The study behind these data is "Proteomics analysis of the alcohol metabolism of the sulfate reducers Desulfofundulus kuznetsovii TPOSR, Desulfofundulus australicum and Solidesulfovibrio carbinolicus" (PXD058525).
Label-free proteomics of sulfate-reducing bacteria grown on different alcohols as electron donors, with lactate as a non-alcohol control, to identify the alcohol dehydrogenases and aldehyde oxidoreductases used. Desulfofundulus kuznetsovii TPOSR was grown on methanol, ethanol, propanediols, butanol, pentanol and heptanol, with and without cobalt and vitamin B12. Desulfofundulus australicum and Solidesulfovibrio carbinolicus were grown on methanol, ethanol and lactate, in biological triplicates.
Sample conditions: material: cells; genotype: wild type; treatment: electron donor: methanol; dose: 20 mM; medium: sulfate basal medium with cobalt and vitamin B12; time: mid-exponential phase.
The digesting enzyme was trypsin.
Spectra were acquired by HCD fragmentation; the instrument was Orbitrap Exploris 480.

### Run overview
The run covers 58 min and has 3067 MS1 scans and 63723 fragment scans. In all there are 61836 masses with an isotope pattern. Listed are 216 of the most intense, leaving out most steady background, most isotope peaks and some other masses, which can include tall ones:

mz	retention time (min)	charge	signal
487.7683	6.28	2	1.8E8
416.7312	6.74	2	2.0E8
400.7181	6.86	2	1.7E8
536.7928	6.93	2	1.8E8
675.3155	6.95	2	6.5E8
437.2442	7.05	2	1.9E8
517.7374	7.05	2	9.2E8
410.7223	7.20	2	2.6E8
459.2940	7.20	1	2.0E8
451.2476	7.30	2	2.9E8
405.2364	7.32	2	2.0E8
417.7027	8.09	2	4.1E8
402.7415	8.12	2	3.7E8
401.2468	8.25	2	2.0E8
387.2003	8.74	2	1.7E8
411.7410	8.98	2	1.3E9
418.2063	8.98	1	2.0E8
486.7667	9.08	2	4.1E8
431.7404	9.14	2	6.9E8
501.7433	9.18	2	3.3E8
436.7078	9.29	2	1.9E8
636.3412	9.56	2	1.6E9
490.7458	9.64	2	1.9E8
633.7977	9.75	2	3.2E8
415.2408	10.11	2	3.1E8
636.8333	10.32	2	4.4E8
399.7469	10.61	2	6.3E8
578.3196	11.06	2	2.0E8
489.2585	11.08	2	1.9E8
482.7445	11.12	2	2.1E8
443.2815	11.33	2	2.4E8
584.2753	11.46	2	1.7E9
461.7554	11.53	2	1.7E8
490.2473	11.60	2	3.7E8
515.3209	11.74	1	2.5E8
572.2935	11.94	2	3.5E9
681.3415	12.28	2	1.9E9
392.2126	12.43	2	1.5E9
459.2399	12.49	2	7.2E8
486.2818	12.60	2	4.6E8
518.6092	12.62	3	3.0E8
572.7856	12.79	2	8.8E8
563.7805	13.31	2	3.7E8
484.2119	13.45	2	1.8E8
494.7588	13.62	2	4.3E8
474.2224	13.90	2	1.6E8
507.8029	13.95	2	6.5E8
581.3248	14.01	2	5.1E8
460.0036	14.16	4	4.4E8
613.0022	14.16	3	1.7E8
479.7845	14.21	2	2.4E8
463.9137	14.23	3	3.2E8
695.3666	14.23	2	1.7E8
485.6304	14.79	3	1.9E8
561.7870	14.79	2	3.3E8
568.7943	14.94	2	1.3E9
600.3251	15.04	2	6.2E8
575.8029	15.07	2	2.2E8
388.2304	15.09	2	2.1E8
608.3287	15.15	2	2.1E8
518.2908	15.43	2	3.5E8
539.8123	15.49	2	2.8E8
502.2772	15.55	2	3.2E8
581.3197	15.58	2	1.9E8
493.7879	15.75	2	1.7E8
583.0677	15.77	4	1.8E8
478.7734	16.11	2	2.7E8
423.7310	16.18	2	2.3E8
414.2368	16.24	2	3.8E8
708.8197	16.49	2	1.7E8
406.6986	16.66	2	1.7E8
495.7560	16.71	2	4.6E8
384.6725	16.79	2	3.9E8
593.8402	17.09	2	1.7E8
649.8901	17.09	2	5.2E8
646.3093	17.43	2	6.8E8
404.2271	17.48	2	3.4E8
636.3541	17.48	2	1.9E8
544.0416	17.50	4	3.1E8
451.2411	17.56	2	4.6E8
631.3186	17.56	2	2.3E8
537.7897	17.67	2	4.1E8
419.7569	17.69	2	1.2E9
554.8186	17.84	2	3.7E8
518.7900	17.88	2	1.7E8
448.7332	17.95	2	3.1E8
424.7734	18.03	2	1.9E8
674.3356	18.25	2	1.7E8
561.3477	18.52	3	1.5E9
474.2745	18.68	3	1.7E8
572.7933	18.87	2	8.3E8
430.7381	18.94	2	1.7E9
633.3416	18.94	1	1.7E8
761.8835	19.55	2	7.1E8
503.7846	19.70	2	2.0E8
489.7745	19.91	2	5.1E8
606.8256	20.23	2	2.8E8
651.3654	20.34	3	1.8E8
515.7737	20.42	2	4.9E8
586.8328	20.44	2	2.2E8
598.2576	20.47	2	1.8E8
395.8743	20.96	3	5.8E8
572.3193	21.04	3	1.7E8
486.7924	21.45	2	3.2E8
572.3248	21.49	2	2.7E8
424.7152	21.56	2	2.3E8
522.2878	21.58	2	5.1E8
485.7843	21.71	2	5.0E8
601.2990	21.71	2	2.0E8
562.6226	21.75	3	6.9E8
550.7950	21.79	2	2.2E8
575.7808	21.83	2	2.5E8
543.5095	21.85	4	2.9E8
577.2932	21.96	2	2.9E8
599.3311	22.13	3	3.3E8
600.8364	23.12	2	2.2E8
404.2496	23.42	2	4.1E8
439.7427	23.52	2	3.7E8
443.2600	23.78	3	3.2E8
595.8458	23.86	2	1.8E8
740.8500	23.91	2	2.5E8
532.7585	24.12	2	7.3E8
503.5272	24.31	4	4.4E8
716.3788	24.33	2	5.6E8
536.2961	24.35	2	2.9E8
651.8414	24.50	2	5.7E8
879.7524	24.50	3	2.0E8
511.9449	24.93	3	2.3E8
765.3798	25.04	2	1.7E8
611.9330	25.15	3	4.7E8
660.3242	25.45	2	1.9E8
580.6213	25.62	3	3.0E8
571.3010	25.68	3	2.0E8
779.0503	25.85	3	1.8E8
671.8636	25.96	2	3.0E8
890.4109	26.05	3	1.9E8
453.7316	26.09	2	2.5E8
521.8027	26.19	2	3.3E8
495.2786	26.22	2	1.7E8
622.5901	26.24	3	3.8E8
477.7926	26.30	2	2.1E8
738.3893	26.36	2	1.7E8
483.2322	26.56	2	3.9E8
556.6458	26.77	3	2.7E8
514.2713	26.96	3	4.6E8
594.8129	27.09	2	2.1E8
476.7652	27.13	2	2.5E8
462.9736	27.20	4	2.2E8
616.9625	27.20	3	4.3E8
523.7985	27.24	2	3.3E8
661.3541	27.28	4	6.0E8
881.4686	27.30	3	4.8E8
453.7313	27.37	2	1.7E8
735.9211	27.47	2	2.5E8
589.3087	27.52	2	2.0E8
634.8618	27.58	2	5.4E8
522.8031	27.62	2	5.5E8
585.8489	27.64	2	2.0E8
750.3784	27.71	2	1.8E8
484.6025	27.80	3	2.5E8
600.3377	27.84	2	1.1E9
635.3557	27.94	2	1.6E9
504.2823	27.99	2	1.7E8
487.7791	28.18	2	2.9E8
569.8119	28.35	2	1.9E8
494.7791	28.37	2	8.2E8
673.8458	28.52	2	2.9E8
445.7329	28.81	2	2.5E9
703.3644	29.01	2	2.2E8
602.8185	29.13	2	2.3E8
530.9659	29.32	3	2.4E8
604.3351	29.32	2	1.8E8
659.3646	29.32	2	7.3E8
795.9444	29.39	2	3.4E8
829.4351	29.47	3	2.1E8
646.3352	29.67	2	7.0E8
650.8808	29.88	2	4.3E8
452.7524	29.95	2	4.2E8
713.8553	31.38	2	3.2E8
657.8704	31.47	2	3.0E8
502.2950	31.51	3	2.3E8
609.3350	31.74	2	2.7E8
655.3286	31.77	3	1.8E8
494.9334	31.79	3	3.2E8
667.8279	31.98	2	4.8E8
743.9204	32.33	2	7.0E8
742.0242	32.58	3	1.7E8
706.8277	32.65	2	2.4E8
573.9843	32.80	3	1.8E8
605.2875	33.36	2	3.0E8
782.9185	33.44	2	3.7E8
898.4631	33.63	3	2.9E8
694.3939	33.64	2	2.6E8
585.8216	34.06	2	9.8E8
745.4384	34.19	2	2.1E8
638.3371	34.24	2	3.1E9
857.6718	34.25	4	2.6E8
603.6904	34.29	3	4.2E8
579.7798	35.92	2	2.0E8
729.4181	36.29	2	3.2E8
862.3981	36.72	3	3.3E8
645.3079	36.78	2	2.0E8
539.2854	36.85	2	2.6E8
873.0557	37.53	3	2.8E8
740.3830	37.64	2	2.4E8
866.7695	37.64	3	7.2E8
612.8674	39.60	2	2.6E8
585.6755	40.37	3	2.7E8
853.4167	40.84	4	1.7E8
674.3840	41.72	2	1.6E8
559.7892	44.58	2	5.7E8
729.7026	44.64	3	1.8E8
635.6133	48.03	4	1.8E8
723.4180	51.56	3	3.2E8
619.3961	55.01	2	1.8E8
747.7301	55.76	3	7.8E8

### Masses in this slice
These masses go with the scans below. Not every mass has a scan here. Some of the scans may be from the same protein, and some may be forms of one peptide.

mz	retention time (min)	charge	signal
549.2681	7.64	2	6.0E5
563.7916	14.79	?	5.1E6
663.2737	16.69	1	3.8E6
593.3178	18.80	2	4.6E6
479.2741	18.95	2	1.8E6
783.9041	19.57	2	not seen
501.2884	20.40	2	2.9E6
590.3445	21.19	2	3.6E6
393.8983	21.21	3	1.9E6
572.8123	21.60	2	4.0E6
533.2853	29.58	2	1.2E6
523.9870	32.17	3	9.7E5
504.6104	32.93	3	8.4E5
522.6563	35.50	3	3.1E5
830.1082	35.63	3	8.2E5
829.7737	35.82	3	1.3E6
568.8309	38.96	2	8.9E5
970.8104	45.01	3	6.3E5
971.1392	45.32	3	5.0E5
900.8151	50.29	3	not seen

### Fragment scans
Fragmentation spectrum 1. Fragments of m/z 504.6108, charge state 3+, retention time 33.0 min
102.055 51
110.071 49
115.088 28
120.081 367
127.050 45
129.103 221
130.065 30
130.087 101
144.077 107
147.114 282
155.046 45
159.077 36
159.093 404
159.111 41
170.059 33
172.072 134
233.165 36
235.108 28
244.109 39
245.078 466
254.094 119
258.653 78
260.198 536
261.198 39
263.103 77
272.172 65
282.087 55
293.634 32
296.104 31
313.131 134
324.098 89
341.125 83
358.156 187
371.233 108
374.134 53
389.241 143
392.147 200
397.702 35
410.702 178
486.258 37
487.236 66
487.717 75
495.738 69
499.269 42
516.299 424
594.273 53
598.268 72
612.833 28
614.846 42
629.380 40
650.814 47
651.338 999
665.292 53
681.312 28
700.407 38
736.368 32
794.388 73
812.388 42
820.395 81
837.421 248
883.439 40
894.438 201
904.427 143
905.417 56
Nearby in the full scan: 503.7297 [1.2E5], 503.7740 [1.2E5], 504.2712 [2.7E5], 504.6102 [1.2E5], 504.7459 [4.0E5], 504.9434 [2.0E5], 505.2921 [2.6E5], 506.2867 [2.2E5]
Identified fragments: 516.30 y4; 258.65 y4++; 629.38 y5; 598.27 b5; 883.44 b8; 499.27 y4-NH3; 794.39 b7-H2O; 397.70 b7-H2O++; 110.07 imm(H)
Putative peptide: IHDMTLTAIPLMR [probable]
From: Uncharacterized protein (C3Y92_08535, A0A4V0YQS0, Solidesulfovibrio carbinolicus)

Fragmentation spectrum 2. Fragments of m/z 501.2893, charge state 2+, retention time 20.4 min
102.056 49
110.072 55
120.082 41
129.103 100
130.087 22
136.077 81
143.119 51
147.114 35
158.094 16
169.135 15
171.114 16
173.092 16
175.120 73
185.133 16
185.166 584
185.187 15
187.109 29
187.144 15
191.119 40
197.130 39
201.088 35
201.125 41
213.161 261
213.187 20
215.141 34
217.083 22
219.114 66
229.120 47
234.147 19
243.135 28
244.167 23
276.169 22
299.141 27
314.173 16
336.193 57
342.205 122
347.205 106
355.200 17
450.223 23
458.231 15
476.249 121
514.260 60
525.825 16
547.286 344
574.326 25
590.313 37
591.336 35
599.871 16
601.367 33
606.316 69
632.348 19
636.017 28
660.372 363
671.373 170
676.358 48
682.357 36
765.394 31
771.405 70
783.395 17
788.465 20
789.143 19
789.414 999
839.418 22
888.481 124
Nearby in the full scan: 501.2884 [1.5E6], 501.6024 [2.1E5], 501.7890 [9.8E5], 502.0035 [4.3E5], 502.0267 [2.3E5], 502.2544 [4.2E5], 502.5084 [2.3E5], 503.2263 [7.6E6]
Identified fragments: 175.12 y1; 276.17 y2; 347.21 y3; 476.25 y4; 547.29 y5; 660.37 y6; 789.41 y7; 888.48 y8; 213.16 b2; 342.21 b3; 158.09 y1-NH3; 771.41 y7-H2O; 185.17 a2; 173.09 internal-AT; 201.09 internal-AE; 201.13 internal-VE-CO; 215.14 internal-EL-CO; 229.12 internal-VE; 243.14 internal-EL; 314.17 internal-ELA; 102.06 imm(E)
Putative peptide: LVELAEATR [confident]
From: Phosphate-specific transport system accessory protein PhoU (phoU, A0A4P6I4R3, Solidesulfovibrio carbinolicus)

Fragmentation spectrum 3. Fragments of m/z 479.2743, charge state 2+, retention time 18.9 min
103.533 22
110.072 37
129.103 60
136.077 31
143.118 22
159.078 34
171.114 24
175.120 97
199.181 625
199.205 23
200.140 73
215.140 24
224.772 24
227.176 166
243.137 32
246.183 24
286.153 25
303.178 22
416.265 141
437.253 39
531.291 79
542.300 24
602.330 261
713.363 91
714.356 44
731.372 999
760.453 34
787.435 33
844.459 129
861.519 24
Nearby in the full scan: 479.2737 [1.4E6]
Identified fragments: 175.12 y1; 303.18 y2; 416.27 y3; 531.29 y4; 602.33 y5; 731.37 y6; 844.46 y7; 227.18 b2; 286.15 y2-NH3; 713.36 y6-H2O; 199.18 a2; 215.14 internal-IE-CO; 243.14 internal-IE
Putative peptide: LIEADLQR [confident]
From: Phosphate-specific transport system accessory protein PhoU (phoU, A0A4P6I4R3, Solidesulfovibrio carbinolicus)

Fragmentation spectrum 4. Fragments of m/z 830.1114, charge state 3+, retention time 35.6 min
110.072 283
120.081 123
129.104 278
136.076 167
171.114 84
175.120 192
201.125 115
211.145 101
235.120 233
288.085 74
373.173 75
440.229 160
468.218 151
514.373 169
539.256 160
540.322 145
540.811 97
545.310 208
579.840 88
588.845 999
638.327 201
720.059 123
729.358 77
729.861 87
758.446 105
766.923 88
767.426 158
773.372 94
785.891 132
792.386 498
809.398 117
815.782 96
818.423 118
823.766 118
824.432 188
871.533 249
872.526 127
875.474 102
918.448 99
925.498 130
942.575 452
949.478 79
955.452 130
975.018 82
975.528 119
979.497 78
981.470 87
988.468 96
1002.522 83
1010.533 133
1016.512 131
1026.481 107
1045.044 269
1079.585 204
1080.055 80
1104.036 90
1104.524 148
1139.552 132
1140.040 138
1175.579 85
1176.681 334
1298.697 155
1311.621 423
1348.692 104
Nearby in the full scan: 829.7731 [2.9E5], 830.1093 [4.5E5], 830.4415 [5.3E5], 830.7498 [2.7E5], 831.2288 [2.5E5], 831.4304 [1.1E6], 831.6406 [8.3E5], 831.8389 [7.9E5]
Identified fragments: 175.12 y1; 514.37 y4; 758.45 y6; 871.53 y7; 942.58 y8; 540.32 y9++; 1176.68 y10; 588.85 y10++; 766.92 y14++; 824.43 y15++; 925.50 y17++; 975.02 y18++; 1010.53 y19++; 468.22 b5; 539.26 b6; 638.33 b7; 955.45 b10; 1026.48 b11; 1139.55 b12; 1311.62 b14; 773.37 b16++; 579.84 y10-H2O++; 440.23 a5; 823.77 parent-H2O+++; 171.11 internal-AV; 201.13 internal-VT; 235.12 internal-PH; 110.07 imm(H); 767.43 y14++ iso1; 975.53 y18++ iso1
Putative peptide: GATTHAVTTDALGDPHALEDILIR isolated at M+1 [confident]
From: Uncharacterized protein (C3Y92_08535, A0A4V0YQS0, Solidesulfovibrio carbinolicus)

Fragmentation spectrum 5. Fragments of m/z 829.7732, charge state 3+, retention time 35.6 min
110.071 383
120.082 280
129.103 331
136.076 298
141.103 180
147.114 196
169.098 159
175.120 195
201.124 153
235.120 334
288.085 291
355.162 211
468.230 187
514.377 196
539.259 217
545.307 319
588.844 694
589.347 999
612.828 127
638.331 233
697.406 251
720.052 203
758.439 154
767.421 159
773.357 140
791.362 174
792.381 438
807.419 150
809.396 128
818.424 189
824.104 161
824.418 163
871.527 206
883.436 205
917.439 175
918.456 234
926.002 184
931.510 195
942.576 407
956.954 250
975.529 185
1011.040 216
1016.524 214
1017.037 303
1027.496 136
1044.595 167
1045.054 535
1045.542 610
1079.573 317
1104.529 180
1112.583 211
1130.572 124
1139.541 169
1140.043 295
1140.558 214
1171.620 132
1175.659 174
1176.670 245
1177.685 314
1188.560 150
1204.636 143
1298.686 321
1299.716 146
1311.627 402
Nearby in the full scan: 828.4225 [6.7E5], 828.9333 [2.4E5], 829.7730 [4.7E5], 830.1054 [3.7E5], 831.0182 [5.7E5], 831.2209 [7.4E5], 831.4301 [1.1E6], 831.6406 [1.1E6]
Identified fragments: 175.12 y1; 514.38 y4; 758.44 y6; 871.53 y7; 942.58 y8; 1176.67 y10; 588.84 y10++; 539.26 b6; 638.33 b7; 1311.63 b14; 773.36 b16++; 1171.62 y22-NH3++; 824.10 parent-NH3+++; 110.07 imm(H); 589.35 y10++ iso1
Putative peptide: GATTHAVTTDALGDPHALEDILIR [probable]
From: Uncharacterized protein (C3Y92_08535, A0A4V0YQS0, Solidesulfovibrio carbinolicus)

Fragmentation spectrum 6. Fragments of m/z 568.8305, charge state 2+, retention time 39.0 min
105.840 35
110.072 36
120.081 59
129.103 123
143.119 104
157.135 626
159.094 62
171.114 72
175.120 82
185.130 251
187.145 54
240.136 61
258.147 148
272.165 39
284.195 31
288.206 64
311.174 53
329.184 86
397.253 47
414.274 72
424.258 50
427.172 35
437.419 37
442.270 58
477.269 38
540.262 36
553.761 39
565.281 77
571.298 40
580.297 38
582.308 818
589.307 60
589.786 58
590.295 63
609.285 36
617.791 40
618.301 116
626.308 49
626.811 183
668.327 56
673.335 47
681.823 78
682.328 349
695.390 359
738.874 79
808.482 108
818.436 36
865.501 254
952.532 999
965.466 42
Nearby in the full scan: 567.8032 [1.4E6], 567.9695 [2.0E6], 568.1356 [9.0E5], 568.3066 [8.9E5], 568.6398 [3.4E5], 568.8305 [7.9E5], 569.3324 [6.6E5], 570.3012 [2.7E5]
Identified fragments: 175.12 y1; 582.31 y4; 695.39 y5; 808.48 y6; 865.50 y7; 952.53 y8; 185.13 b2; 272.17 b3; 329.18 b4; 442.27 b5; 565.28 y4-NH3; 311.17 b4-H2O; 424.26 b5-H2O; 157.14 a2; 414.27 a5; 143.12 internal-GL-CO; 171.11 internal-GL; 240.14 internal-LSG-H2O; 258.15 internal-LSG; 120.08 imm(F)
Putative peptide: ALSGLLPFYR [confident]
From: Phosphatase (C3Y92_17350, A0A4V0YR83, Solidesulfovibrio carbinolicus)

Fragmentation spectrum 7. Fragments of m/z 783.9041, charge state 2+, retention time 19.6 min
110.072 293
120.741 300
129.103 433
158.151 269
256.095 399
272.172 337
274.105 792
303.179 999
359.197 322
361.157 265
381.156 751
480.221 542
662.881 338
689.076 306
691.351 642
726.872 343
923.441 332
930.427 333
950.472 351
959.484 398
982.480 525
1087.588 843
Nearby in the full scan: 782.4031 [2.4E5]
Identified fragments: 303.18 y2; 959.48 y8; 1087.59 y9; 381.16 b3; 480.22 b4; 923.44 b8; 110.07 imm(H)
Putative peptide: DQHVKAEDLLDQR [probable]
From: Uncharacterized protein (C3Y92_08535, A0A4V0YQS0, Solidesulfovibrio carbinolicus)

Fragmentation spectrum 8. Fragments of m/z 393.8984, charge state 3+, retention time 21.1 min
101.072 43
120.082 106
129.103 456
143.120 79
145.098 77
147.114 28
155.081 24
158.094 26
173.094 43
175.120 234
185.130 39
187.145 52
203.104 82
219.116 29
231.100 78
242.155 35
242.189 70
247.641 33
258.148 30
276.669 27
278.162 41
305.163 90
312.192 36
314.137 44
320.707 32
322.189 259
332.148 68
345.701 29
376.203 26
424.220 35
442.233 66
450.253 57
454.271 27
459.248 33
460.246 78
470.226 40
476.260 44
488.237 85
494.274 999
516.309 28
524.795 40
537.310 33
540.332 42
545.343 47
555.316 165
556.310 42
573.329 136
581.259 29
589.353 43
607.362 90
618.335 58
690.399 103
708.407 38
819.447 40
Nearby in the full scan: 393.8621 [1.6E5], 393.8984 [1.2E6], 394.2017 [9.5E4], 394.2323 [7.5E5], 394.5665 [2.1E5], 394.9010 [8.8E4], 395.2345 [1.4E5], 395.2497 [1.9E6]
Identified fragments: 175.12 y1; 322.19 y2; 494.27 y4; 247.64 y4++; 607.36 y5; 708.41 y6; 242.19 b2; 573.33 b5; 158.09 y1-NH3; 305.16 y2-NH3; 376.20 y3-NH3; 476.26 y4-H2O; 589.35 y5-H2O; 690.40 y6-H2O; 345.70 y6-H2O++; 819.45 y7-H2O; 524.80 y9-H2O++; 454.27 b4-H2O; 555.32 b5-H2O; 556.31 b5-NH3; 278.16 b5-H2O++; 145.10 internal-TA-CO; 173.09 internal-TA; 203.10 internal-TE-CO; 219.12 internal-AF; 231.10 internal-TE; 314.14 internal-TET-H2O; 332.15 internal-TET; 460.25 internal-KTET; 120.08 imm(F)
Putative peptide: LKTETLTAFR [confident]
From: Phosphate-specific transport system accessory protein PhoU (phoU, A0A4P6I4R3, Solidesulfovibrio carbinolicus)

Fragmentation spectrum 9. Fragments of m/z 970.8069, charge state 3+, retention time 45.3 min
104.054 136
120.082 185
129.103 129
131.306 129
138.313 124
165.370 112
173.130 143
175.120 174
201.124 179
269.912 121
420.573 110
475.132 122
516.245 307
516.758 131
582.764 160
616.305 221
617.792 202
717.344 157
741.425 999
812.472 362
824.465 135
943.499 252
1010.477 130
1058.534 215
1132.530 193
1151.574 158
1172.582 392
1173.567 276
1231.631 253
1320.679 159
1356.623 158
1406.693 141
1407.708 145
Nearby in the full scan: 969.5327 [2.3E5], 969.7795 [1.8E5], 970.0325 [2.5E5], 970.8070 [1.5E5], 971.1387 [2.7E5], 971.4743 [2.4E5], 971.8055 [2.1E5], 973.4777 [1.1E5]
Identified fragments: 175.12 y1; 741.43 y6; 812.47 y7; 943.50 y8; 1058.53 y9; 1172.58 y10; 1406.69 y12; 201.12 b2; 616.31 b11++; 717.34 b13++; 173.13 a2; 104.05 imm(M); 120.08 imm(F); 1407.71 y12 iso1
Putative peptide: VTPYGRDELAEMAASFNDMAPQLVER [probable]
From: Phosphatase (C3Y92_17350, A0A4V0YR83, Solidesulfovibrio carbinolicus)

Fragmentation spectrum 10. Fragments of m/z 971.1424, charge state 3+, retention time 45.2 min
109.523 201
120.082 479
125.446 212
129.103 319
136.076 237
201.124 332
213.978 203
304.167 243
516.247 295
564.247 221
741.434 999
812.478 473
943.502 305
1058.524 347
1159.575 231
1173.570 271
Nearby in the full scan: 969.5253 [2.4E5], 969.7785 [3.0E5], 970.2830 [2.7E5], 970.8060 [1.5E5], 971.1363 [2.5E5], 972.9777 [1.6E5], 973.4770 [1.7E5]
Identified fragments: 304.17 y2; 741.43 y6; 812.48 y7; 943.50 y8; 1058.52 y9; 201.12 b2; 120.08 imm(F); 136.08 imm(Y)
Putative peptide: VTPYGRDELAEMAASFNDMAPQLVER isolated at M+1 [unlikely]; alternatively VTPYGRDELAEMAASFN[Deamidated]DMAPQLVER [unlikely]
Either deamidation, or the instrument picked a heavier isotope.
From: Phosphatase (C3Y92_17350, A0A4V0YR83, Solidesulfovibrio carbinolicus), if the peptide is right

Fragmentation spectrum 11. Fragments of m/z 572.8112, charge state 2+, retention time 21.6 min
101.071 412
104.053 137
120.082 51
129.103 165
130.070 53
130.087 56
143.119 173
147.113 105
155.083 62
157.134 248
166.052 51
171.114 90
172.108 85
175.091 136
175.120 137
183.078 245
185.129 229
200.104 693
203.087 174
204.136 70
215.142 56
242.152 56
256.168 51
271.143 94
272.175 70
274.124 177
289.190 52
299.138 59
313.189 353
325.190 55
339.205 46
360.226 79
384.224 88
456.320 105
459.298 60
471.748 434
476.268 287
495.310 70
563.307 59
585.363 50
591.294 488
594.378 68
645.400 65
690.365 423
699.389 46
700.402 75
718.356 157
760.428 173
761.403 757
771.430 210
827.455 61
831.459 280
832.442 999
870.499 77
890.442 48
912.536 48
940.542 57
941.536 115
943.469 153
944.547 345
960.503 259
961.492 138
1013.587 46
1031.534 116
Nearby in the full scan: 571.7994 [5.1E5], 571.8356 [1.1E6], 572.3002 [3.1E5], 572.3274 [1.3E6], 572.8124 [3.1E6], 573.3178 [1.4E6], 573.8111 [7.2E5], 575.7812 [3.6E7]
Identified fragments: 175.12 y1; 476.27 y4; 591.29 y5; 690.37 y6; 761.40 y7; 832.44 y8; 960.50 y9; 1031.53 y10; 185.13 b2; 313.19 b3; 384.22 b4; 943.47 y9-NH3; 471.75 y9-H2O++; 157.13 a2; 143.12 internal-AV-CO; 171.11 internal-AV; 175.09 internal-MA-CO; 203.09 internal-MA; 242.15 internal-AAV; 271.14 internal-AQA; 101.07 imm(Q); 104.05 imm(M)
Putative peptide: LAQAAVDMAVR [confident]
From: Phosphate-specific transport system accessory protein PhoU (phoU, A0A4P6I4R3, Solidesulfovibrio carbinolicus)
Further peaks fit a co-eluting peptide: AQLADSVVAAAK, 2+, precursor 572.33. Ions: 147.11 y1; 200.10 b2; 289.19 y3; 360.23 y4; 459.30 y5; 645.40 y7; 760.43 y8; 831.46 y9; 944.55 y10

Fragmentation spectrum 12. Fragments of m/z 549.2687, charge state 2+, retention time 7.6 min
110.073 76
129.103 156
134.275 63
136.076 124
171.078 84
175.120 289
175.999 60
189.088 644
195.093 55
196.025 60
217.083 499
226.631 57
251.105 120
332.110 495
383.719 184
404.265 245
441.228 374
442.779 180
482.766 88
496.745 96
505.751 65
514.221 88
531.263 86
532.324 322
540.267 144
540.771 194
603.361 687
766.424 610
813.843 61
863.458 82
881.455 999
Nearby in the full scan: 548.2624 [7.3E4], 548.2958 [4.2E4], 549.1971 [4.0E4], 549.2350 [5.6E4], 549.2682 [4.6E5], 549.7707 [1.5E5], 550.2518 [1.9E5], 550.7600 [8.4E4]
Identified fragments: 175.12 y1; 404.27 y3; 532.32 y4; 603.36 y5; 766.42 y6; 383.72 y6++; 881.46 y7; 441.23 y7++; 505.75 y8++; 217.08 b2; 332.11 b3; 496.75 y8-H2O++; 189.09 a2; 540.27 parent-H2O++; 136.08 imm(Y); 540.77 parent-H2O++ iso1
Putative peptide: SEDYAQTKR [confident]
From: Uncharacterized protein (C3Y92_08535, A0A4V0YQS0, Solidesulfovibrio carbinolicus)

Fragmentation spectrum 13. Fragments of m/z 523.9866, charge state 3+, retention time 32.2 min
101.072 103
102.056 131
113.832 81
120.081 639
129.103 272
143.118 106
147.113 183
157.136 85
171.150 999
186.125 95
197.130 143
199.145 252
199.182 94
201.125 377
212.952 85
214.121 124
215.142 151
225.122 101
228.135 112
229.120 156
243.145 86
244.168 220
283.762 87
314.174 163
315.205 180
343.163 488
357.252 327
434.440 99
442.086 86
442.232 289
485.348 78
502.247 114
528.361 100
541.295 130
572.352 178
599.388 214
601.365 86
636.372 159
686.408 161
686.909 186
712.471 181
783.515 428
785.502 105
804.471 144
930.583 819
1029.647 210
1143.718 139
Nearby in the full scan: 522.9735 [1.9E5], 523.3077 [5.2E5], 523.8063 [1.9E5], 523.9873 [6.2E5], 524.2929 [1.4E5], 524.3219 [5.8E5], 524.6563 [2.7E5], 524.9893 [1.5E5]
Identified fragments: 147.11 y1; 357.25 y3; 485.35 y4; 599.39 y5; 712.47 y6; 783.52 y7; 930.58 y8; 1029.65 y9; 572.35 y10++; 686.41 y12++; 199.15 b2; 314.17 b3; 129.10 y1-H2O; 171.15 a2; 186.13 internal-NV-CO; 201.13 internal-DI-CO; 214.12 internal-NV; 228.14 internal-IN; 229.12 internal-DI; 243.15 internal-NK; 343.16 internal-DIN; 442.23 internal-VDIN; 120.08 imm(F); 686.91 y12++ iso1
Putative peptide: VVDINVFAINKPLK [confident]
From: DUF1565 domain-containing protein (C3Y92_18360, A0A4P6HQU8, Solidesulfovibrio carbinolicus)

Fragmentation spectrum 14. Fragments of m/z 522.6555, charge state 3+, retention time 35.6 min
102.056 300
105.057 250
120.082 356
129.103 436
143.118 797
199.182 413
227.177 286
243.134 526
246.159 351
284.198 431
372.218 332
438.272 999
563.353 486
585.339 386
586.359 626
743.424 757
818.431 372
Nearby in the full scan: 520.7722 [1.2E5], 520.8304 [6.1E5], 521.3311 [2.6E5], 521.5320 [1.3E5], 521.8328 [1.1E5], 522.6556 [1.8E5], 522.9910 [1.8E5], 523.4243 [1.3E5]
Identified fragments: 438.27 y4; 743.42 y7; 372.22 y7++; 585.34 y11++; 284.20 b3; 129.10 y1-H2O; 143.12 a2; 199.18 internal-LI-CO; 227.18 internal-LI; 243.13 internal-LE; 102.06 imm(E)
Putative peptide: GLILLELAPHAPPPK [probable]
From: Phosphate-specific transport system accessory protein PhoU (phoU, A0A4P6I4R3, Solidesulfovibrio carbinolicus)

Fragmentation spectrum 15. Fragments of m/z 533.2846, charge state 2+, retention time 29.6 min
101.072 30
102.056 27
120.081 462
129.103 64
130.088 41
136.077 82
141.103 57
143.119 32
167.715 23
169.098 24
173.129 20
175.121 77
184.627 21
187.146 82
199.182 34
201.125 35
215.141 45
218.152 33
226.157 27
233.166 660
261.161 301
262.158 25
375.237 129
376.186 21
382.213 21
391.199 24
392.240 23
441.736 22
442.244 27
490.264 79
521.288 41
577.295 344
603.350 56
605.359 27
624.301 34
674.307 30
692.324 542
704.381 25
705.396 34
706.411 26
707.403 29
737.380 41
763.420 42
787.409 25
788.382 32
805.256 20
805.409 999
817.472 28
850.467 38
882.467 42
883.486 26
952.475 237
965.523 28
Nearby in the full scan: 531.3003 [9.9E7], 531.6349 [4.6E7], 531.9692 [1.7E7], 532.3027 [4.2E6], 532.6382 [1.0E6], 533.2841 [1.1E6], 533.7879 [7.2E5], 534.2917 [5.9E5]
Identified fragments: 175.12 y1; 375.24 y3; 490.26 y4; 577.30 y5; 692.32 y6; 805.41 y7; 952.48 y8; 261.16 b2; 674.31 y6-H2O; 788.38 y7-NH3; 233.17 a2; 173.13 internal-LS-CO; 201.13 internal-LS; 376.19 internal-FLD; 120.08 imm(F)
Putative peptide: LFLDSDLSR [confident]
From: Phosphatase (C3Y92_17350, A0A4V0YR83, Solidesulfovibrio carbinolicus)

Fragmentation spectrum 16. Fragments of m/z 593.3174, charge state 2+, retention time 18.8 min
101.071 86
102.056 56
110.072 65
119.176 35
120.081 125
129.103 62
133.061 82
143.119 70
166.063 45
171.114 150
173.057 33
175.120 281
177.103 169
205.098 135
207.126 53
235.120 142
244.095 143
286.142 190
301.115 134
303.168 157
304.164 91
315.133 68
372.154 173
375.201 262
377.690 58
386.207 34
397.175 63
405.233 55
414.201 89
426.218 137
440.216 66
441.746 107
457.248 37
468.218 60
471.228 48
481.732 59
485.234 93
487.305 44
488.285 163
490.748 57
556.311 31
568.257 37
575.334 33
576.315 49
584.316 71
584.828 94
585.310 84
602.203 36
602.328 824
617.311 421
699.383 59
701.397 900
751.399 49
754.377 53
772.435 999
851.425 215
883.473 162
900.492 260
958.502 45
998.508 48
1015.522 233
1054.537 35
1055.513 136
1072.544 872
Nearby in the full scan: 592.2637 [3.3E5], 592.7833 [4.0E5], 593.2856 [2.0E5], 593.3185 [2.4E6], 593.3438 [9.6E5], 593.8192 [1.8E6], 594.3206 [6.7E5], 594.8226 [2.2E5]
Identified fragments: 175.12 y1; 304.16 y2; 375.20 y3; 488.29 y4; 602.33 y5; 701.40 y6; 772.44 y7; 900.49 y8; 1015.52 y9; 1072.54 y10; 171.11 b2; 286.14 b3; 414.20 b4; 485.23 b5; 883.47 y8-NH3; 441.75 y8-H2O++; 1054.54 y10-H2O; 1055.51 y10-NH3; 397.18 b4-NH3; 143.12 a2; 386.21 a4; 584.32 parent-H2O++; 173.06 internal-GD; 244.10 internal-DQ; 301.12 internal-GDQ; 315.13 internal-DQA; 372.15 internal-GDQA; 101.07 imm(Q); 102.06 imm(E)
Putative peptide: IGDQAVNIAER [confident]
From: Phosphate-specific transport system accessory protein PhoU (phoU, A0A4P6I4R3, Solidesulfovibrio carbinolicus)

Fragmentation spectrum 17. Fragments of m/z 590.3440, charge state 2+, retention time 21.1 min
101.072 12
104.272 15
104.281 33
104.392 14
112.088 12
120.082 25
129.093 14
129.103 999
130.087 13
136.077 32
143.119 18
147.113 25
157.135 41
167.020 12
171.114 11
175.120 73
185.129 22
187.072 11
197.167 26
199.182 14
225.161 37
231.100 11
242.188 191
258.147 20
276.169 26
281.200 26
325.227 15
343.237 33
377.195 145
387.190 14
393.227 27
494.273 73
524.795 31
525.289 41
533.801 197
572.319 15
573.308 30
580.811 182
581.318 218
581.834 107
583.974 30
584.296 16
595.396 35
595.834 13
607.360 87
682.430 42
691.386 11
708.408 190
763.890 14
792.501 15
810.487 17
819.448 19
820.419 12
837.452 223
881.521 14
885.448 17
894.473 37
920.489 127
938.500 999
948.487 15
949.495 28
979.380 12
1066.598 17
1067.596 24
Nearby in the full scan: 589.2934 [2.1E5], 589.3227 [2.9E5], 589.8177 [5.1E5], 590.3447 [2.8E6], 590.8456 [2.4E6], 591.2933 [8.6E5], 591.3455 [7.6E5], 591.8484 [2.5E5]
Same neutral mass as scan 8, in a different charge state and at about the same time. Shared peaks include that scan's b2, y1, y4, y5 and y6.
Identified fragments: 175.12 y1; 393.23 y3; 494.27 y4; 607.36 y5; 708.41 y6; 837.45 y7; 938.50 y8; 1066.60 y9; 533.80 y9++; 242.19 b2; 343.24 b3; 691.39 y6-NH3; 819.45 y7-H2O; 820.42 y7-NH3; 920.49 y8-H2O; 524.80 y9-H2O++; 525.29 y9-NH3++; 225.16 b2-NH3; 325.23 b3-H2O; 581.83 parent-NH3++; 231.10 internal-TE; 112.09 imm(R-NH3); 120.08 imm(F)
Putative peptide: LKTETLTAFR [confident]
From: Phosphate-specific transport system accessory protein PhoU (phoU, A0A4P6I4R3, Solidesulfovibrio carbinolicus)
Further peaks fit a co-eluting peptide: IGEAQSPPLIR, 2+, precursor 590.84. Ions: 171.11 b2; 595.40 y5; 682.43 y6; 810.49 y7; 881.52 y8; 1067.60 y10

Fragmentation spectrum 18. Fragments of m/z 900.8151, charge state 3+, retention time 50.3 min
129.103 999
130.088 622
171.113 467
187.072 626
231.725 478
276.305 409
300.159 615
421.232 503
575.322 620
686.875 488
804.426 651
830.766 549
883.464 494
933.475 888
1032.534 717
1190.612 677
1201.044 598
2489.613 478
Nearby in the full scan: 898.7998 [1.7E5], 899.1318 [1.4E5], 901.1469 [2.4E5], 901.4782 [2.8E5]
Identified fragments: 575.32 y7; 804.43 y9; 933.48 y10; 1032.53 y11; 1190.61 y13; 187.07 b2; 300.16 b3; 883.46 b10; 129.10 y1-H2O; 130.09 y1-NH3; 171.11 internal-GL
Putative peptide: DALPAASTGVSGLVSLASAVETQAGASAAK [probable]
From: DUF1565 domain-containing protein (C3Y92_18360, A0A4P6HQU8, Solidesulfovibrio carbinolicus)

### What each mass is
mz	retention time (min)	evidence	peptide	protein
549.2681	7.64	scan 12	SEDYAQTKR	Uncharacterized protein (A0A4V0YQS0)
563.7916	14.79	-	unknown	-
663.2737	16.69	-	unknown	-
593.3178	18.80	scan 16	IGDQAVNIAER	phoU
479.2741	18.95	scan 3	LIEADLQR	phoU
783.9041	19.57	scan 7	DQHVKAEDLLDQR	Uncharacterized protein (A0A4V0YQS0)
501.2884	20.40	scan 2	LVELAEATR	phoU
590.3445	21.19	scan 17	LKTETLTAFR	phoU
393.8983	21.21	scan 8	LKTETLTAFR	phoU
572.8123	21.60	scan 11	LAQAAVDMAVR	phoU
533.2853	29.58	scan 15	LFLDSDLSR	Phosphatase (A0A4V0YR83)
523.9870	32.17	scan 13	VVDINVFAINKPLK	DUF1565 domain-containing protein (A0A4P6HQU8)
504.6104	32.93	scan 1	IHDMTLTAIPLMR	Uncharacterized protein (A0A4V0YQS0)
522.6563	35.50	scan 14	GLILLELAPHAPPPK	phoU
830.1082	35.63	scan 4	GATTHAVTTDALGDPHALEDILIR isolated at M+1	Uncharacterized protein (A0A4V0YQS0)
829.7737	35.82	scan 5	GATTHAVTTDALGDPHALEDILIR	Uncharacterized protein (A0A4V0YQS0)
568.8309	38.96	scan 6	ALSGLLPFYR	Phosphatase (A0A4V0YR83)
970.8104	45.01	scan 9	VTPYGRDELAEMAASFNDMAPQLVER	Phosphatase (A0A4V0YR83)
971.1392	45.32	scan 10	VTPYGRDELAEMAASFNDMAPQLVER isolated at M+1 (only a guess)	Phosphatase (A0A4V0YR83), if the peptide is right
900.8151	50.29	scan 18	DALPAASTGVSGLVSLASAVETQAGASAAK	DUF1565 domain-containing protein (A0A4P6HQU8)

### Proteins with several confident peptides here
- Scans 1, 4, 5, 7 and 12: 4 peptides of Uncharacterized protein (C3Y92_08535, A0A4V0YQS0, Solidesulfovibrio carbinolicus). These scans cover residues 104-127, 166-178, 186-194 and 421-433 of its 509 residues.
- Scans 2, 3, 8, 11, 14, 16 and 17: 6 peptides of Phosphate-specific transport system accessory protein PhoU (phoU, A0A4P6I4R3, Solidesulfovibrio carbinolicus). These scans cover residues 4-32 and 93-127 of its 218 residues.
- Scans 6, 9 and 15: 3 peptides of Phosphatase (C3Y92_17350, A0A4V0YR83, Solidesulfovibrio carbinolicus). These scans cover residues 148-157, 250-258 and 428-453 of its 707 residues. Scan 10 may belong here too.
- Scans 13 and 18: 2 peptides of DUF1565 domain-containing protein (C3Y92_18360, A0A4P6HQU8, Solidesulfovibrio carbinolicus). These scans cover residues 105-134 and 317-330 of its 459 residues.